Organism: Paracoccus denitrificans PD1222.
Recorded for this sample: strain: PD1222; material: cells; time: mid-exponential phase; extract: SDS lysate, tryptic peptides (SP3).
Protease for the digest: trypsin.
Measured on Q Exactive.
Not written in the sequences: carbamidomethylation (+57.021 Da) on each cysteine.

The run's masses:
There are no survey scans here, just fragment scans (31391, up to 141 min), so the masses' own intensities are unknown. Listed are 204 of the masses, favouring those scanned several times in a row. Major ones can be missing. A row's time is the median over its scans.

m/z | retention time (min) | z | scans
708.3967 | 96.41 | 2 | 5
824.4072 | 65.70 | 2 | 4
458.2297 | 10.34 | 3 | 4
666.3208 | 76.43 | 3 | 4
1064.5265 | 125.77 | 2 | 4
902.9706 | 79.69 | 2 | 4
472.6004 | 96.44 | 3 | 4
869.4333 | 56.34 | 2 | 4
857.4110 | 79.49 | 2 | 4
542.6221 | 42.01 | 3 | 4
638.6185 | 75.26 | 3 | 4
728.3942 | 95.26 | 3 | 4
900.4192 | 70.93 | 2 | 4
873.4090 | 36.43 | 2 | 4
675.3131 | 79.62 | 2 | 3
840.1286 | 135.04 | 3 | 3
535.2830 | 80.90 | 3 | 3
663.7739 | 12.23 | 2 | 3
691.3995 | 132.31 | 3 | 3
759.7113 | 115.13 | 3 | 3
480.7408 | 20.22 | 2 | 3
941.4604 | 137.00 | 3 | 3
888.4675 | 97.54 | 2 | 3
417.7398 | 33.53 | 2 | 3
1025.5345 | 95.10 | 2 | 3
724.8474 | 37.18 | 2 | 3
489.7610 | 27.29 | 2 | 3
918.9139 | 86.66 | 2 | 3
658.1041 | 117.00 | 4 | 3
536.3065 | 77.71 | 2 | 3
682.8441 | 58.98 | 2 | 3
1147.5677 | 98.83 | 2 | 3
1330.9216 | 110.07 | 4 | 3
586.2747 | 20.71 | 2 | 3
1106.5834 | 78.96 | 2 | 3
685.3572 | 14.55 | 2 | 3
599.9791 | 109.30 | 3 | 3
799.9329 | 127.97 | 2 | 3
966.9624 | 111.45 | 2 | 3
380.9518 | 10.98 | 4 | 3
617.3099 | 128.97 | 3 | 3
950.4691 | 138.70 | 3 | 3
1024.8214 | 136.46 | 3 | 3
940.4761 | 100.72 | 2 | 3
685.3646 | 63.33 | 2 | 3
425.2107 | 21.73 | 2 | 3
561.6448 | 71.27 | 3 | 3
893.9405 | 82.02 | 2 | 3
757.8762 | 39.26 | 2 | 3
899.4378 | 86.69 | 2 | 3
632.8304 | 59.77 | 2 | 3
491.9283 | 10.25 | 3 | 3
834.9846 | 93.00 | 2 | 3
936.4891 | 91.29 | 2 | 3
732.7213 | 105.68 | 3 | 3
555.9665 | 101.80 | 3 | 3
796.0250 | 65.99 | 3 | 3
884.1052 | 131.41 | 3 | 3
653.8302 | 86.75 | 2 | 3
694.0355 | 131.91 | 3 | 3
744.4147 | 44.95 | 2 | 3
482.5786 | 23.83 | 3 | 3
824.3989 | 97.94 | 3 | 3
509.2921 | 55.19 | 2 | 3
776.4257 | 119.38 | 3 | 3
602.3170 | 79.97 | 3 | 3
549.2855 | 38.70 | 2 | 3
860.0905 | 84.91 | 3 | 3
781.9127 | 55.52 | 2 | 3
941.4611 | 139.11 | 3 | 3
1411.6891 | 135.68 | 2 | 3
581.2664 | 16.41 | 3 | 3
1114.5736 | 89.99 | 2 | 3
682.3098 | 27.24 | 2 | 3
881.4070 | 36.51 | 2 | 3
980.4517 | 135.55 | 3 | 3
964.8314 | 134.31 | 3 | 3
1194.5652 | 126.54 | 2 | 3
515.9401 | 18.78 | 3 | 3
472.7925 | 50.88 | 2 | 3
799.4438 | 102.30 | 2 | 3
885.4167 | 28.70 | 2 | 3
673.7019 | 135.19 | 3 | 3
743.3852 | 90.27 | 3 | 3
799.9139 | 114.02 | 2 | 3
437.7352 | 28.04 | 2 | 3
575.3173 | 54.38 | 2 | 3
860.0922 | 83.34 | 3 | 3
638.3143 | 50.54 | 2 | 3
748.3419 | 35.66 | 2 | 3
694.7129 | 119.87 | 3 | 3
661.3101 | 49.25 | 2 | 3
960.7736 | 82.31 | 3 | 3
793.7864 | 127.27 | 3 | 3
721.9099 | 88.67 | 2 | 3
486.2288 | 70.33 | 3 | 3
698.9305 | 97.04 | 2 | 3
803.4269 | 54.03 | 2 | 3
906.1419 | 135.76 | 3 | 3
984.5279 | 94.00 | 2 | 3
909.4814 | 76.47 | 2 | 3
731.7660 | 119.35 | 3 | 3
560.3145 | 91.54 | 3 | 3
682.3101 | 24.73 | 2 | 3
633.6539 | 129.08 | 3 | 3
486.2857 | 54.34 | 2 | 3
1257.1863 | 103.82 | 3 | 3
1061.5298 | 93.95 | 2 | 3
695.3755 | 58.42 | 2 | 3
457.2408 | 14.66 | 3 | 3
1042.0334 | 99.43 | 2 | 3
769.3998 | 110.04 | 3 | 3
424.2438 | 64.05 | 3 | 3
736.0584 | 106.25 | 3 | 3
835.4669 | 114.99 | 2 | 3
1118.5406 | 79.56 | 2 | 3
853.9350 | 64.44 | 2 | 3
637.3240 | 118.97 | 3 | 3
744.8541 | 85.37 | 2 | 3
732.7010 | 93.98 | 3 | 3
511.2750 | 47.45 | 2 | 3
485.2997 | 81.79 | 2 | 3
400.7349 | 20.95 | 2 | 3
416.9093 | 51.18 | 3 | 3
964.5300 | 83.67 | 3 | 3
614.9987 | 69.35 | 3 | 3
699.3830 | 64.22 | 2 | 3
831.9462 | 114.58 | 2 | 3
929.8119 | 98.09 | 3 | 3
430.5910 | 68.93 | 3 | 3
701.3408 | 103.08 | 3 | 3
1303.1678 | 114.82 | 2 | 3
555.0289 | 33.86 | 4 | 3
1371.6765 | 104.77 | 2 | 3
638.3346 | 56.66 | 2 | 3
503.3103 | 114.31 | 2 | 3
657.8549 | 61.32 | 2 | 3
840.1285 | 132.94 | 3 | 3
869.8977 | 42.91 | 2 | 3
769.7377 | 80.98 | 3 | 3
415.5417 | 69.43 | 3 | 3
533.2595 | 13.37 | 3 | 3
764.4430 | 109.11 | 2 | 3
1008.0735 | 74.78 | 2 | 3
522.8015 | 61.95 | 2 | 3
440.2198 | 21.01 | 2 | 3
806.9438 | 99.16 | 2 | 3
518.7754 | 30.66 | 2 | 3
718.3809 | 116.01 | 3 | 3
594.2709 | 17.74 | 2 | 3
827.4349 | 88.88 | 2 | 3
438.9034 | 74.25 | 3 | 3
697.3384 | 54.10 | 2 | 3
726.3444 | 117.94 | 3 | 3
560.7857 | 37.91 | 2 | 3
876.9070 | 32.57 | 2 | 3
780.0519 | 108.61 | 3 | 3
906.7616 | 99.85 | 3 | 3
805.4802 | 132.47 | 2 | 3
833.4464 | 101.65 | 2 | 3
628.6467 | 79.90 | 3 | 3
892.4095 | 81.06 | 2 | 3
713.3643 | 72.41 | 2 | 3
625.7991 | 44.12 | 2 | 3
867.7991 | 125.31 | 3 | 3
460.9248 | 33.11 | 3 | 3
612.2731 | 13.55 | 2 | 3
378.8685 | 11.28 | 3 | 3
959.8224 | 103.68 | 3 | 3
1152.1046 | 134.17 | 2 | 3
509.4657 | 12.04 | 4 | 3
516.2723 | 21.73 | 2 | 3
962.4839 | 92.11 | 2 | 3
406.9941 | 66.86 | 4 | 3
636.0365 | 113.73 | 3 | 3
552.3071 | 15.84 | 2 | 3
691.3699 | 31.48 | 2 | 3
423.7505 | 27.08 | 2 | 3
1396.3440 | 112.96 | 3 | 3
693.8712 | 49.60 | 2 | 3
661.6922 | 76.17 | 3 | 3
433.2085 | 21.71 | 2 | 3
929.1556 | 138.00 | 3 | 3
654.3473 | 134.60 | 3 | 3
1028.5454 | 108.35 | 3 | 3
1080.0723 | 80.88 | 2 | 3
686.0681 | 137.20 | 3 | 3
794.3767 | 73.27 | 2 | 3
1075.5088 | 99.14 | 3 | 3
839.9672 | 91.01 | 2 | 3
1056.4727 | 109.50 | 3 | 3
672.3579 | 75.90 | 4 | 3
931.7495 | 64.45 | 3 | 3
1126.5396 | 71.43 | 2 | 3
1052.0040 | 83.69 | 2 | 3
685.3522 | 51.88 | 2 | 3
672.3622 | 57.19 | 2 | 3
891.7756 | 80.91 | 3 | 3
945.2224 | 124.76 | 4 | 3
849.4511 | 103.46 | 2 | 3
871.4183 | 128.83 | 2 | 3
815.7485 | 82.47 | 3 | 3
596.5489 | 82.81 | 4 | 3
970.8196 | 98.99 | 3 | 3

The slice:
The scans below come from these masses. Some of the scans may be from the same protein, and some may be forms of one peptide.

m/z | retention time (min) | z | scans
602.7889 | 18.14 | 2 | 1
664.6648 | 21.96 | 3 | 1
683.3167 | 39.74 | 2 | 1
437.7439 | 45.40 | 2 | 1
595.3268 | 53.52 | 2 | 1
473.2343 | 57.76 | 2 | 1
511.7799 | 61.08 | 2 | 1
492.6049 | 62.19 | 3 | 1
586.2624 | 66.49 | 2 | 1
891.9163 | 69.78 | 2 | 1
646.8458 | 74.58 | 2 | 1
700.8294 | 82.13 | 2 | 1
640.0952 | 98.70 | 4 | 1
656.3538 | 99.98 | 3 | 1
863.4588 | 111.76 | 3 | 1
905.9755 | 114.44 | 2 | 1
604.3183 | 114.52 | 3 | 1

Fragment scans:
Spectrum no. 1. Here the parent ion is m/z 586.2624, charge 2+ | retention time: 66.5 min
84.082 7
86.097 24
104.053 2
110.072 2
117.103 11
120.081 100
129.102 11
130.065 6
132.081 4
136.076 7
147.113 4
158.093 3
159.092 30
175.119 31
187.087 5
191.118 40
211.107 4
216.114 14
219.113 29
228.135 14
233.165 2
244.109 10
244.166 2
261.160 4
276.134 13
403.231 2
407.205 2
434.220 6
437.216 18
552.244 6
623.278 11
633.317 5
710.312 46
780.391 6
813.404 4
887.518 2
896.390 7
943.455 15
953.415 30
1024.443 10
ID: FAGWSADFDR - very strong, 99%
From: Two component transcriptional regulator, winged helix family (Pden_0046, A1AY19)
Fragment ions:
120.08: immonium F
158.09: y1-NH3
159.09: immonium W
175.12: y1
191.12: a2
216.11: GW-CO internal
219.11: b2
244.11: GW internal
276.13: b3
437.22: y3
552.24: y4
623.28: y5
710.31: y6
896.39: y7
953.42: y8
1024.44: y9

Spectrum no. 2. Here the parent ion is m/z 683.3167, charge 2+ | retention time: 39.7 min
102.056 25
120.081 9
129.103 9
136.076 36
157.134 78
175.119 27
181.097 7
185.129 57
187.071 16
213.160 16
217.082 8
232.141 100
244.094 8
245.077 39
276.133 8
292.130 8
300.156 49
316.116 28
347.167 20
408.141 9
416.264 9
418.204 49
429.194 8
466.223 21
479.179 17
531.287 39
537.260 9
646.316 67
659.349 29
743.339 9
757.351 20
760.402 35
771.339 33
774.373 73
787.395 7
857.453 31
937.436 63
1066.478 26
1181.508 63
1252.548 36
ID: IADEYQDIADGR - very strong, 99%
From: Uncharacterized protein (Pden_3744, A1B8G7)
Fragment ions:
102.06: immonium E
136.08: immonium Y
157.13: a2
175.12: y1
185.13: b2
187.07: AD internal
217.08: DE-CO internal
232.14: y2
244.09: QD internal
245.08: DE internal
292.13: YQ internal
300.16: b3
316.12: ADE internal
347.17: y3
408.14: DEY internal
418.20: y4
429.19: b4
479.18: ADEY internal
531.29: y5
646.32: y6
757.35: y7-NH3
774.37: y7
937.44: y8
1066.48: y9
1181.51: y10
1252.55: y11

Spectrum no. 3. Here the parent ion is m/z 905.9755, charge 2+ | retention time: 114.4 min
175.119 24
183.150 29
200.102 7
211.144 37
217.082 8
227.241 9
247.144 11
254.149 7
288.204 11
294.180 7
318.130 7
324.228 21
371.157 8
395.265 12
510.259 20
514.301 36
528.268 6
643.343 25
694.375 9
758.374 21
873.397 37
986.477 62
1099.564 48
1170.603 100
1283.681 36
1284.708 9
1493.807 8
ID: TDTPLIAILDDEPEIR - very strong, 99%
From: Two component transcriptional regulator, winged helix family (Pden_0046, A1AY19)
Fragment ions:
175.12: y1
183.15: PL-CO internal
211.14: PL internal
217.08: b2
288.20: y2
318.13: b3
324.23: PLI internal
395.27: PLIA internal
510.26: b5-H2O
514.30: y4
528.27: b5
643.34: y5
694.38: b7-H2O
758.37: y6
873.40: y7
986.48: y8
1099.56: y9
1170.60: y10
1283.68: y11

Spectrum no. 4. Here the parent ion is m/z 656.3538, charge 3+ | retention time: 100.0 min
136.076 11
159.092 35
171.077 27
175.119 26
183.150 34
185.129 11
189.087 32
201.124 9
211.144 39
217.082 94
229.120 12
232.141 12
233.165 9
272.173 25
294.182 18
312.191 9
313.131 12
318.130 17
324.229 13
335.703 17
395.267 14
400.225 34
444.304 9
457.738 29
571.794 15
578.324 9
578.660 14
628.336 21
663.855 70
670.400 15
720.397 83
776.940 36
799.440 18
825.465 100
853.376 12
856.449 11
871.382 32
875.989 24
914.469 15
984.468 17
Against scan 3, the neutral mass is about 156.10 Da heavier. The peaks in common include scan 3's b2, b3 and y1. Shifted by that mass: scan 3's y2 to 444.30 (y3 here), y4 to 670.40 (y5 here), y5 to 799.44 (y6 here), y6 to 914.47 (y7 here).
ID: TDTPLIAILDDEPEIRR - very strong, 99%
From: Two component transcriptional regulator, winged helix family (Pden_0046, A1AY19)
Fragment ions:
175.12: y1
183.15: PL-CO internal
185.13: IA internal
189.09: a2
201.12: LD-CO internal
211.14: PL internal
217.08: b2
229.12: LD internal
294.18: TPL-H2O internal
312.19: TPL internal
318.13: b3
324.23: PLI internal
335.70: y5++
395.27: PLIA internal
400.23: y6++
444.30: y3
457.74: y7++
571.79: y9++
628.34: y10++
663.86: y11++
670.40: y5
720.40: y12++
776.94: y13++
799.44: y6
825.47: b8
875.99: y15++
914.47: y7

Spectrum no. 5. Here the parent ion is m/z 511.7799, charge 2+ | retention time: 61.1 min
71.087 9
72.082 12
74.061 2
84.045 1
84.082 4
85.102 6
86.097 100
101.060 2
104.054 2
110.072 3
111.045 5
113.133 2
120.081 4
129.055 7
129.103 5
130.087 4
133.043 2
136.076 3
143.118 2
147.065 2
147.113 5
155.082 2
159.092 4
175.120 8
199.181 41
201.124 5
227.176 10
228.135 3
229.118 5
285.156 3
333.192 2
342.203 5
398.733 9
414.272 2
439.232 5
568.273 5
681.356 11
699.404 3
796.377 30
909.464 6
ID: LLDLETYR - very strong, 99%
From: DUF3422 domain-containing protein (Pden_4042, A1B9B4)
Fragment ions:
74.06: immonium T
84.05: immonium E-H2O
86.10: immonium L/I
136.08: immonium Y
175.12: y1
199.18: a2
201.12: LD-CO internal
227.18: b2
229.12: LD internal
342.20: b3
439.23: y3
568.27: y4
681.36: y5
796.38: y6
909.46: y7

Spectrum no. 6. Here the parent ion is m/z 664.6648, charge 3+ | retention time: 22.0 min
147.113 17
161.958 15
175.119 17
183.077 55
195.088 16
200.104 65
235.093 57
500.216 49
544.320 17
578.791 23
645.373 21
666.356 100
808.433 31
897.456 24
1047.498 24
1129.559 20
ID: HGAPRPDTSAGHYTAQLGR - strong, 90%
From: DUF3422 domain-containing protein (Pden_4042, A1B9B4)
Fragment ions:
175.12: y1
195.09: b2
544.32: y5
645.37: y6
808.43: y7
1047.50: b11

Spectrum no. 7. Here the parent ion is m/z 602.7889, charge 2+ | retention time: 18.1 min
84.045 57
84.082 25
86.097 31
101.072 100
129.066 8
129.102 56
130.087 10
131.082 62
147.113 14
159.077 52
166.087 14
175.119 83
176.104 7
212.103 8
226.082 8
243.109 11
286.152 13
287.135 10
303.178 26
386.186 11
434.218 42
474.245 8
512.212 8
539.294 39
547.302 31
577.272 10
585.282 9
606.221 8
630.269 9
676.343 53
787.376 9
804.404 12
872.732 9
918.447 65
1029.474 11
ID: SAQNQELMQR - very strong, 99%
From: DUF3422 domain-containing protein (Pden_4042, A1B9B4)
Fragment ions:
84.05: immonium E-H2O
86.10: immonium L/I
101.07: immonium Q
131.08: a2
159.08: b2
175.12: y1
243.11: QN internal
286.15: y2-NH3
287.14: b3
303.18: y2
434.22: y3
512.21: b5-NH3
547.30: y4
676.34: y5
787.38: y6-NH3
804.40: y6
918.45: y7
1029.47: y8-NH3

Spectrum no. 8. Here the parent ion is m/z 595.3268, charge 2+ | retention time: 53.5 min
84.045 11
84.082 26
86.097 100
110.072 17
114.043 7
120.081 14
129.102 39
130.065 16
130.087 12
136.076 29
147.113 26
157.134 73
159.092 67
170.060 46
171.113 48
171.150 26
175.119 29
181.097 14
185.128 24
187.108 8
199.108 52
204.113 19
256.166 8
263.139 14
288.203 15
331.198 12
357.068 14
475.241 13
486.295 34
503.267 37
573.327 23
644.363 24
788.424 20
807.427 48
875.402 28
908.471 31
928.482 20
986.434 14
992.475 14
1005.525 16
ID: ALPTYASPLEK - very strong, 99%
From: Binding-protein-dependent transport systems inner membrane component (Pden_2149, A1B3Z7)
Fragment ions:
84.05: immonium E-H2O
84.08: immonium K-NH3
86.10: immonium L/I
129.10: y1-H2O
130.09: y1-NH3
136.08: immonium Y
147.11: y1
157.13: a2
171.11: PT-CO internal
181.10: PT-H2O internal
185.13: b2
199.11: PT internal
486.30: y4
503.27: y9++
573.33: y5
644.36: y6
807.43: y7
908.47: y8
1005.53: y9

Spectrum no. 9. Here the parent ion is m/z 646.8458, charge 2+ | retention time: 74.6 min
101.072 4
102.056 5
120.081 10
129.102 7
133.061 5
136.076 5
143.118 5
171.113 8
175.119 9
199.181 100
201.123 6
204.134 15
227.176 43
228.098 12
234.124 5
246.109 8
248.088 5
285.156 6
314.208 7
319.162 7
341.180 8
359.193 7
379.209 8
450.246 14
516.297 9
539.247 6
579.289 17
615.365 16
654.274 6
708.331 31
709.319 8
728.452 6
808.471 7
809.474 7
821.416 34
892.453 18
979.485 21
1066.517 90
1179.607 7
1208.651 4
ID: LLSSALEEAGFR - very strong, 99%
From: Two component transcriptional regulator, winged helix family (Pden_0046, A1AY19)
Fragment ions:
102.06: immonium E
120.08: immonium F
175.12: y1
199.18: a2
201.12: LS internal
227.18: b2
228.10: SSA-H2O internal
246.11: SSA internal
314.21: b3
359.19: LSSA internal
379.21: y3
450.25: y4
579.29: y5
708.33: y6
821.42: y7
892.45: y8
979.49: y9
1066.52: y10
1179.61: y11

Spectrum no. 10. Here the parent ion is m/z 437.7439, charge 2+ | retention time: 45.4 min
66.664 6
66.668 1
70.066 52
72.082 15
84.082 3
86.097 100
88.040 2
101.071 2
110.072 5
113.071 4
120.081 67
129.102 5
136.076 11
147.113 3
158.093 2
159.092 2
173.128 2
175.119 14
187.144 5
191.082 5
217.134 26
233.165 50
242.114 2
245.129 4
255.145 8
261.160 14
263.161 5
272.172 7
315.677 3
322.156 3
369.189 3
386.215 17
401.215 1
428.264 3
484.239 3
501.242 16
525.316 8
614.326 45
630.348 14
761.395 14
ID: LFLDNPR - very strong, 99%
From: Two component transcriptional regulator, winged helix family (Pden_0046, A1AY19)
Fragment ions:
70.07: immonium P
86.10: immonium L/I
88.04: immonium D
120.08: immonium F
158.09: y1-NH3
175.12: y1
233.17: a2
255.15: y2-NH3
261.16: b2
272.17: y2
369.19: y3-NH3
386.22: y3
501.24: y4
614.33: y5
761.40: y6

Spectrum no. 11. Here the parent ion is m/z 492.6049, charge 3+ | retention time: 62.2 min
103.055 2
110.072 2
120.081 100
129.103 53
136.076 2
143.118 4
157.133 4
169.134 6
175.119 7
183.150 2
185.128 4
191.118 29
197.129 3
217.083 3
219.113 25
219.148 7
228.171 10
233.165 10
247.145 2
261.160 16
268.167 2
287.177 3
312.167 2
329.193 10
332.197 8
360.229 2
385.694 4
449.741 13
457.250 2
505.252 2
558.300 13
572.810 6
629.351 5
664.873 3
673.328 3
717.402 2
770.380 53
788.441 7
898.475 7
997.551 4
ID: FALFVKPDTQPGR - very strong, 99%
From: DUF3422 domain-containing protein (Pden_4042, A1B9B4)
Fragment ions:
120.08: immonium F
157.13: AL-CO internal
175.12: y1
185.13: AL internal
191.12: a2
217.08: DT internal
219.11: b2
219.15: FV-CO internal
228.17: VK internal
233.17: LF-CO internal
247.15: FV internal
261.16: LF internal
312.17: y3-NH3
329.19: y3
332.20: b3
360.23: LFV internal
385.69: y7++
449.74: y8++
457.25: y4
558.30: y5
572.81: y10++
629.35: y11++
664.87: y12++
673.33: y6
770.38: y7
898.48: y8
997.55: y9

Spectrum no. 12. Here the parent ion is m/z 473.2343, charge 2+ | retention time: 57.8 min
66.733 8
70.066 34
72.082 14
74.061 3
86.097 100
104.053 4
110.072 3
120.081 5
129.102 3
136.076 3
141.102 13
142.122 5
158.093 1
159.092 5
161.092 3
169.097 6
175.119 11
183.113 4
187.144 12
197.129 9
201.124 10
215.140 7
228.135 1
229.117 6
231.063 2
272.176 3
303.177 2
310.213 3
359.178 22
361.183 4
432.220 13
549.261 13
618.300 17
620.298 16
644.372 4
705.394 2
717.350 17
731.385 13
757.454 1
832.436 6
ID: IDPAGWMR - very strong, 98%
From: DUF3422 domain-containing protein (Pden_4042, A1B9B4)
Fragment ions:
70.07: immonium P
86.10: immonium L/I
104.05: immonium M
141.10: PA-CO internal
158.09: y1-NH3
159.09: immonium W
169.10: PA internal
175.12: y1
201.12: a2
229.12: b2
359.18: y6++
549.26: y4
620.30: y5
717.35: y6
Probable co-eluting peptide: LTLWAGER [z=2] - b2 215.14, y3 361.18, y4 432.22, y5 618.30, y6 731.39, y7 832.44

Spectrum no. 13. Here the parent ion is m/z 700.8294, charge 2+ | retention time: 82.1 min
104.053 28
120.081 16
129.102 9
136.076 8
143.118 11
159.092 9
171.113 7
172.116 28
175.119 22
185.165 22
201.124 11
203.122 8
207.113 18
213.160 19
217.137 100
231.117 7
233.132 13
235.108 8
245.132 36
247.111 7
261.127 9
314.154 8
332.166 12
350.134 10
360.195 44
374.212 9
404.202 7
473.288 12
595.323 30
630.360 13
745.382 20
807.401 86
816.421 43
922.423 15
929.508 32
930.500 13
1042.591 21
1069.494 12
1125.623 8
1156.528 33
ID: MLSFDPDGYSLR - very strong, 99%
From: Binding-protein-dependent transport systems inner membrane component (Pden_2149, A1B3Z7)
Fragment ions:
104.05: immonium M
120.08: immonium F
136.08: immonium Y
175.12: y1
201.12: LS internal
207.11: SF-CO internal
217.14: a2
235.11: SF internal
245.13: b2
314.15: b3-H2O
332.17: b3
350.13: SFD internal
404.20: y7++
595.32: y5
807.40: y7
922.42: y8
1069.49: y9
1156.53: y10
Probable co-eluting peptide: IVM[+15.9949]LLADEVNIR [z=2] - b2 213.16, b3 360.20, y5 630.36, y6 745.38, y7 816.42, y8 929.51, y9 1042.59

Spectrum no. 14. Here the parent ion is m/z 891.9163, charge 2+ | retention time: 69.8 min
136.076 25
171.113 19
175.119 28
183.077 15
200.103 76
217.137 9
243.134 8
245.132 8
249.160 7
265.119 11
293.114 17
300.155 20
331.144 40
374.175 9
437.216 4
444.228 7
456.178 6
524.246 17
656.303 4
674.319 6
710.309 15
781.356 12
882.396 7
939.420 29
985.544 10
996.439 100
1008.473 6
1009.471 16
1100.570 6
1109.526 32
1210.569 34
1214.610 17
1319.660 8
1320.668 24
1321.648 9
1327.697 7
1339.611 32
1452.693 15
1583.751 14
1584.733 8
ID: AQMLETLGGTAGESFDR - very strong, 99%
From: Two component transcriptional regulator, winged helix family (Pden_0046, A1AY19)
Fragment ions:
171.11: LG internal
175.12: y1
183.08: b2-NH3
200.10: b2
217.14: ML-CO internal
243.13: LE internal
245.13: ML internal
331.14: b3
374.18: MLE internal
437.22: y3
444.23: b4
524.25: y4
656.30: b6-H2O
674.32: b6
710.31: y6
781.36: y7
882.40: y8
939.42: y9
996.44: y10
1109.53: y11
1210.57: y12
1339.61: y13
1452.69: y14
1583.75: y15
Probable co-eluting peptide: EYYINDGGAQVDVLAR [z=2] - b2 293.11, b3 456.18, y10 985.54, y11 1100.57, y12 1214.61, y13 1327.70

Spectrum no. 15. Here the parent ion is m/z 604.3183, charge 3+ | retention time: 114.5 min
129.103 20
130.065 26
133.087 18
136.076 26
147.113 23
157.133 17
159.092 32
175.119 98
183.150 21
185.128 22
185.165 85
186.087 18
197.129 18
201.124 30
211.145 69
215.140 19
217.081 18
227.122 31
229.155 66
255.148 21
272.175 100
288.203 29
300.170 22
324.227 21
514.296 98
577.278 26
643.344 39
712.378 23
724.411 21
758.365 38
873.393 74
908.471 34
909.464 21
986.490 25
The same neutral mass as scan 3, in a different charge state and at about the same time. Shared peaks include that scan's b2, y1, y2, y4, y5, y6, y7 and y8.
ID: TDTPLIAILDDEPEIR - very strong, 99%
From: Two component transcriptional regulator, winged helix family (Pden_0046, A1AY19)
Fragment ions:
175.12: y1
217.08: b2
288.20: y2
324.23: PLI internal
514.30: y4
643.34: y5
712.38: b7
758.37: y6
873.39: y7
986.49: y8

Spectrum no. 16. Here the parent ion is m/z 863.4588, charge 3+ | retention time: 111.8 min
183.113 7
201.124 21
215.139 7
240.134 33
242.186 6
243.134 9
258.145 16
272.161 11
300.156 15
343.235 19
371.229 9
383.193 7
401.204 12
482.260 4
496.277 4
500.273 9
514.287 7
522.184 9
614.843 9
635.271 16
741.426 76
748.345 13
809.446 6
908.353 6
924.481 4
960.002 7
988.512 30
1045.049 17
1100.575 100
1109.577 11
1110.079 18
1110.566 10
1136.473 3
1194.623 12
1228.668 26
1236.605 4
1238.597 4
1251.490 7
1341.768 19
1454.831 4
ID: VTGLELGADDYIIKPFDPAEVVAR - very strong, 99%
From: Two component transcriptional regulator, winged helix family (Pden_0046, A1AY19)
Fragment ions:
183.11: b2-H2O
201.12: b2
215.14: LE-CO internal
240.13: b3-H2O
242.19: IK internal
243.13: LE internal
258.15: b3
272.16: TGL internal
300.16: GLE internal
343.24: a4
371.23: b4
401.20: TGLE internal
482.26: b5-H2O
496.28: PAEVV internal
500.27: b5
614.84: y11++
741.43: b8
809.45: y14++
924.48: b17++
960.00: y17++
988.51: y18++
1045.05: y19++
1100.58: y10
1109.58: y20++
1110.08: y20++ 13C
1194.62: y22++
1228.67: y11
1341.77: y12
1454.83: y13

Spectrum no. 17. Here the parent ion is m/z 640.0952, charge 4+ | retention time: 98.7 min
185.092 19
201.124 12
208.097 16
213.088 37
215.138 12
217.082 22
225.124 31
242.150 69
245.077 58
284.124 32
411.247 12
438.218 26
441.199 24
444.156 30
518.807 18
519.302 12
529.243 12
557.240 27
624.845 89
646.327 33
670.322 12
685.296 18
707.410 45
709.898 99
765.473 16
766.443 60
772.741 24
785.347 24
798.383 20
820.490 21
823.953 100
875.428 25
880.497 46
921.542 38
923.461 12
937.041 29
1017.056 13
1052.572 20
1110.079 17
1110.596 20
ID: IQPDACLIDLGLPDRDGLALVHR - very strong, 99%
From: Two component transcriptional regulator, winged helix family (Pden_0046, A1AY19)
Fragment ions:
185.09: PD-CO internal
213.09: PD internal
225.12: b2-NH3
242.15: b2
284.12: PDA internal
411.25: y3
444.16: PDAC internal
518.81: y9++
557.24: PDACL internal
624.85: y11++
670.32: PDACLI internal
685.30: b6
709.90: y13++
765.47: y7
766.44: y14++
772.74: y21+++
798.38: b7
823.95: y15++
880.50: y8
937.04: y17++
1017.06: y18++
1052.57: y19++
1110.08: y20++

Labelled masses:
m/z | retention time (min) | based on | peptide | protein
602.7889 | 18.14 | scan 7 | SAQNQELMQR | DUF3422 domain-containing protein (A1B9B4)
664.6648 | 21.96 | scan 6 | HGAPRPDTSAGHYTAQLGR | DUF3422 domain-containing protein (A1B9B4)
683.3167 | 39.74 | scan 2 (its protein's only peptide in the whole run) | IADEYQDIADGR | Uncharacterized protein (A1B8G7) (rests on one peptide)
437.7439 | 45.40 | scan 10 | LFLDNPR | Two component transcriptional regulator, winged helix family (A1AY19)
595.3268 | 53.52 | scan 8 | ALPTYASPLEK | Binding-protein-dependent transport systems inner membrane component (A1B3Z7)
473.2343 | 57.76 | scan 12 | IDPAGWMR | DUF3422 domain-containing protein (A1B9B4)
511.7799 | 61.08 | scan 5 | LLDLETYR | DUF3422 domain-containing protein (A1B9B4)
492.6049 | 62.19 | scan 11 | FALFVKPDTQPGR | DUF3422 domain-containing protein (A1B9B4)
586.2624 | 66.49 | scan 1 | FAGWSADFDR | Two component transcriptional regulator, winged helix family (A1AY19)
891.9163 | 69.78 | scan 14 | AQMLETLGGTAGESFDR | Two component transcriptional regulator, winged helix family (A1AY19)
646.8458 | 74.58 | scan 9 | LLSSALEEAGFR | Two component transcriptional regulator, winged helix family (A1AY19)
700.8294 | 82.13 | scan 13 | MLSFDPDGYSLR | Binding-protein-dependent transport systems inner membrane component (A1B3Z7)
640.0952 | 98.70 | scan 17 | IQPDACLIDLGLPDRDGLALVHR | Two component transcriptional regulator, winged helix family (A1AY19)
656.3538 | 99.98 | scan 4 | TDTPLIAILDDEPEIRR | Two component transcriptional regulator, winged helix family (A1AY19)
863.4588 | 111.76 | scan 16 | VTGLELGADDYIIKPFDPAEVVAR | Two component transcriptional regulator, winged helix family (A1AY19)
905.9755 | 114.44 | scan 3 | TDTPLIAILDDEPEIR | Two component transcriptional regulator, winged helix family (A1AY19)
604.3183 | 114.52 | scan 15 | TDTPLIAILDDEPEIR | Two component transcriptional regulator, winged helix family (A1AY19)

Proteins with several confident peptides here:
- Scans 1, 3, 4, 9, 10, 14, 15, 16 and 17: 8 peptides of Two component transcriptional regulator, winged helix family (Pden_0046, A1AY19). These scans cover residues 2-30, 47-69, 91-114, 135-144, 167-173 and 179-195 of its 233 residues.
- Scans 5, 6, 7, 11 and 12: 5 peptides of DUF3422 domain-containing protein (Pden_4042, A1B9B4). These scans cover residues 69-87, 182-202, 210-217 and 353-362 of its 439 residues.
- Scans 8 and 13: 2 peptides of Binding-protein-dependent transport systems inner membrane component (Pden_2149, A1B3Z7). These scans cover residues 2-12 and 53-64 of its 317 residues.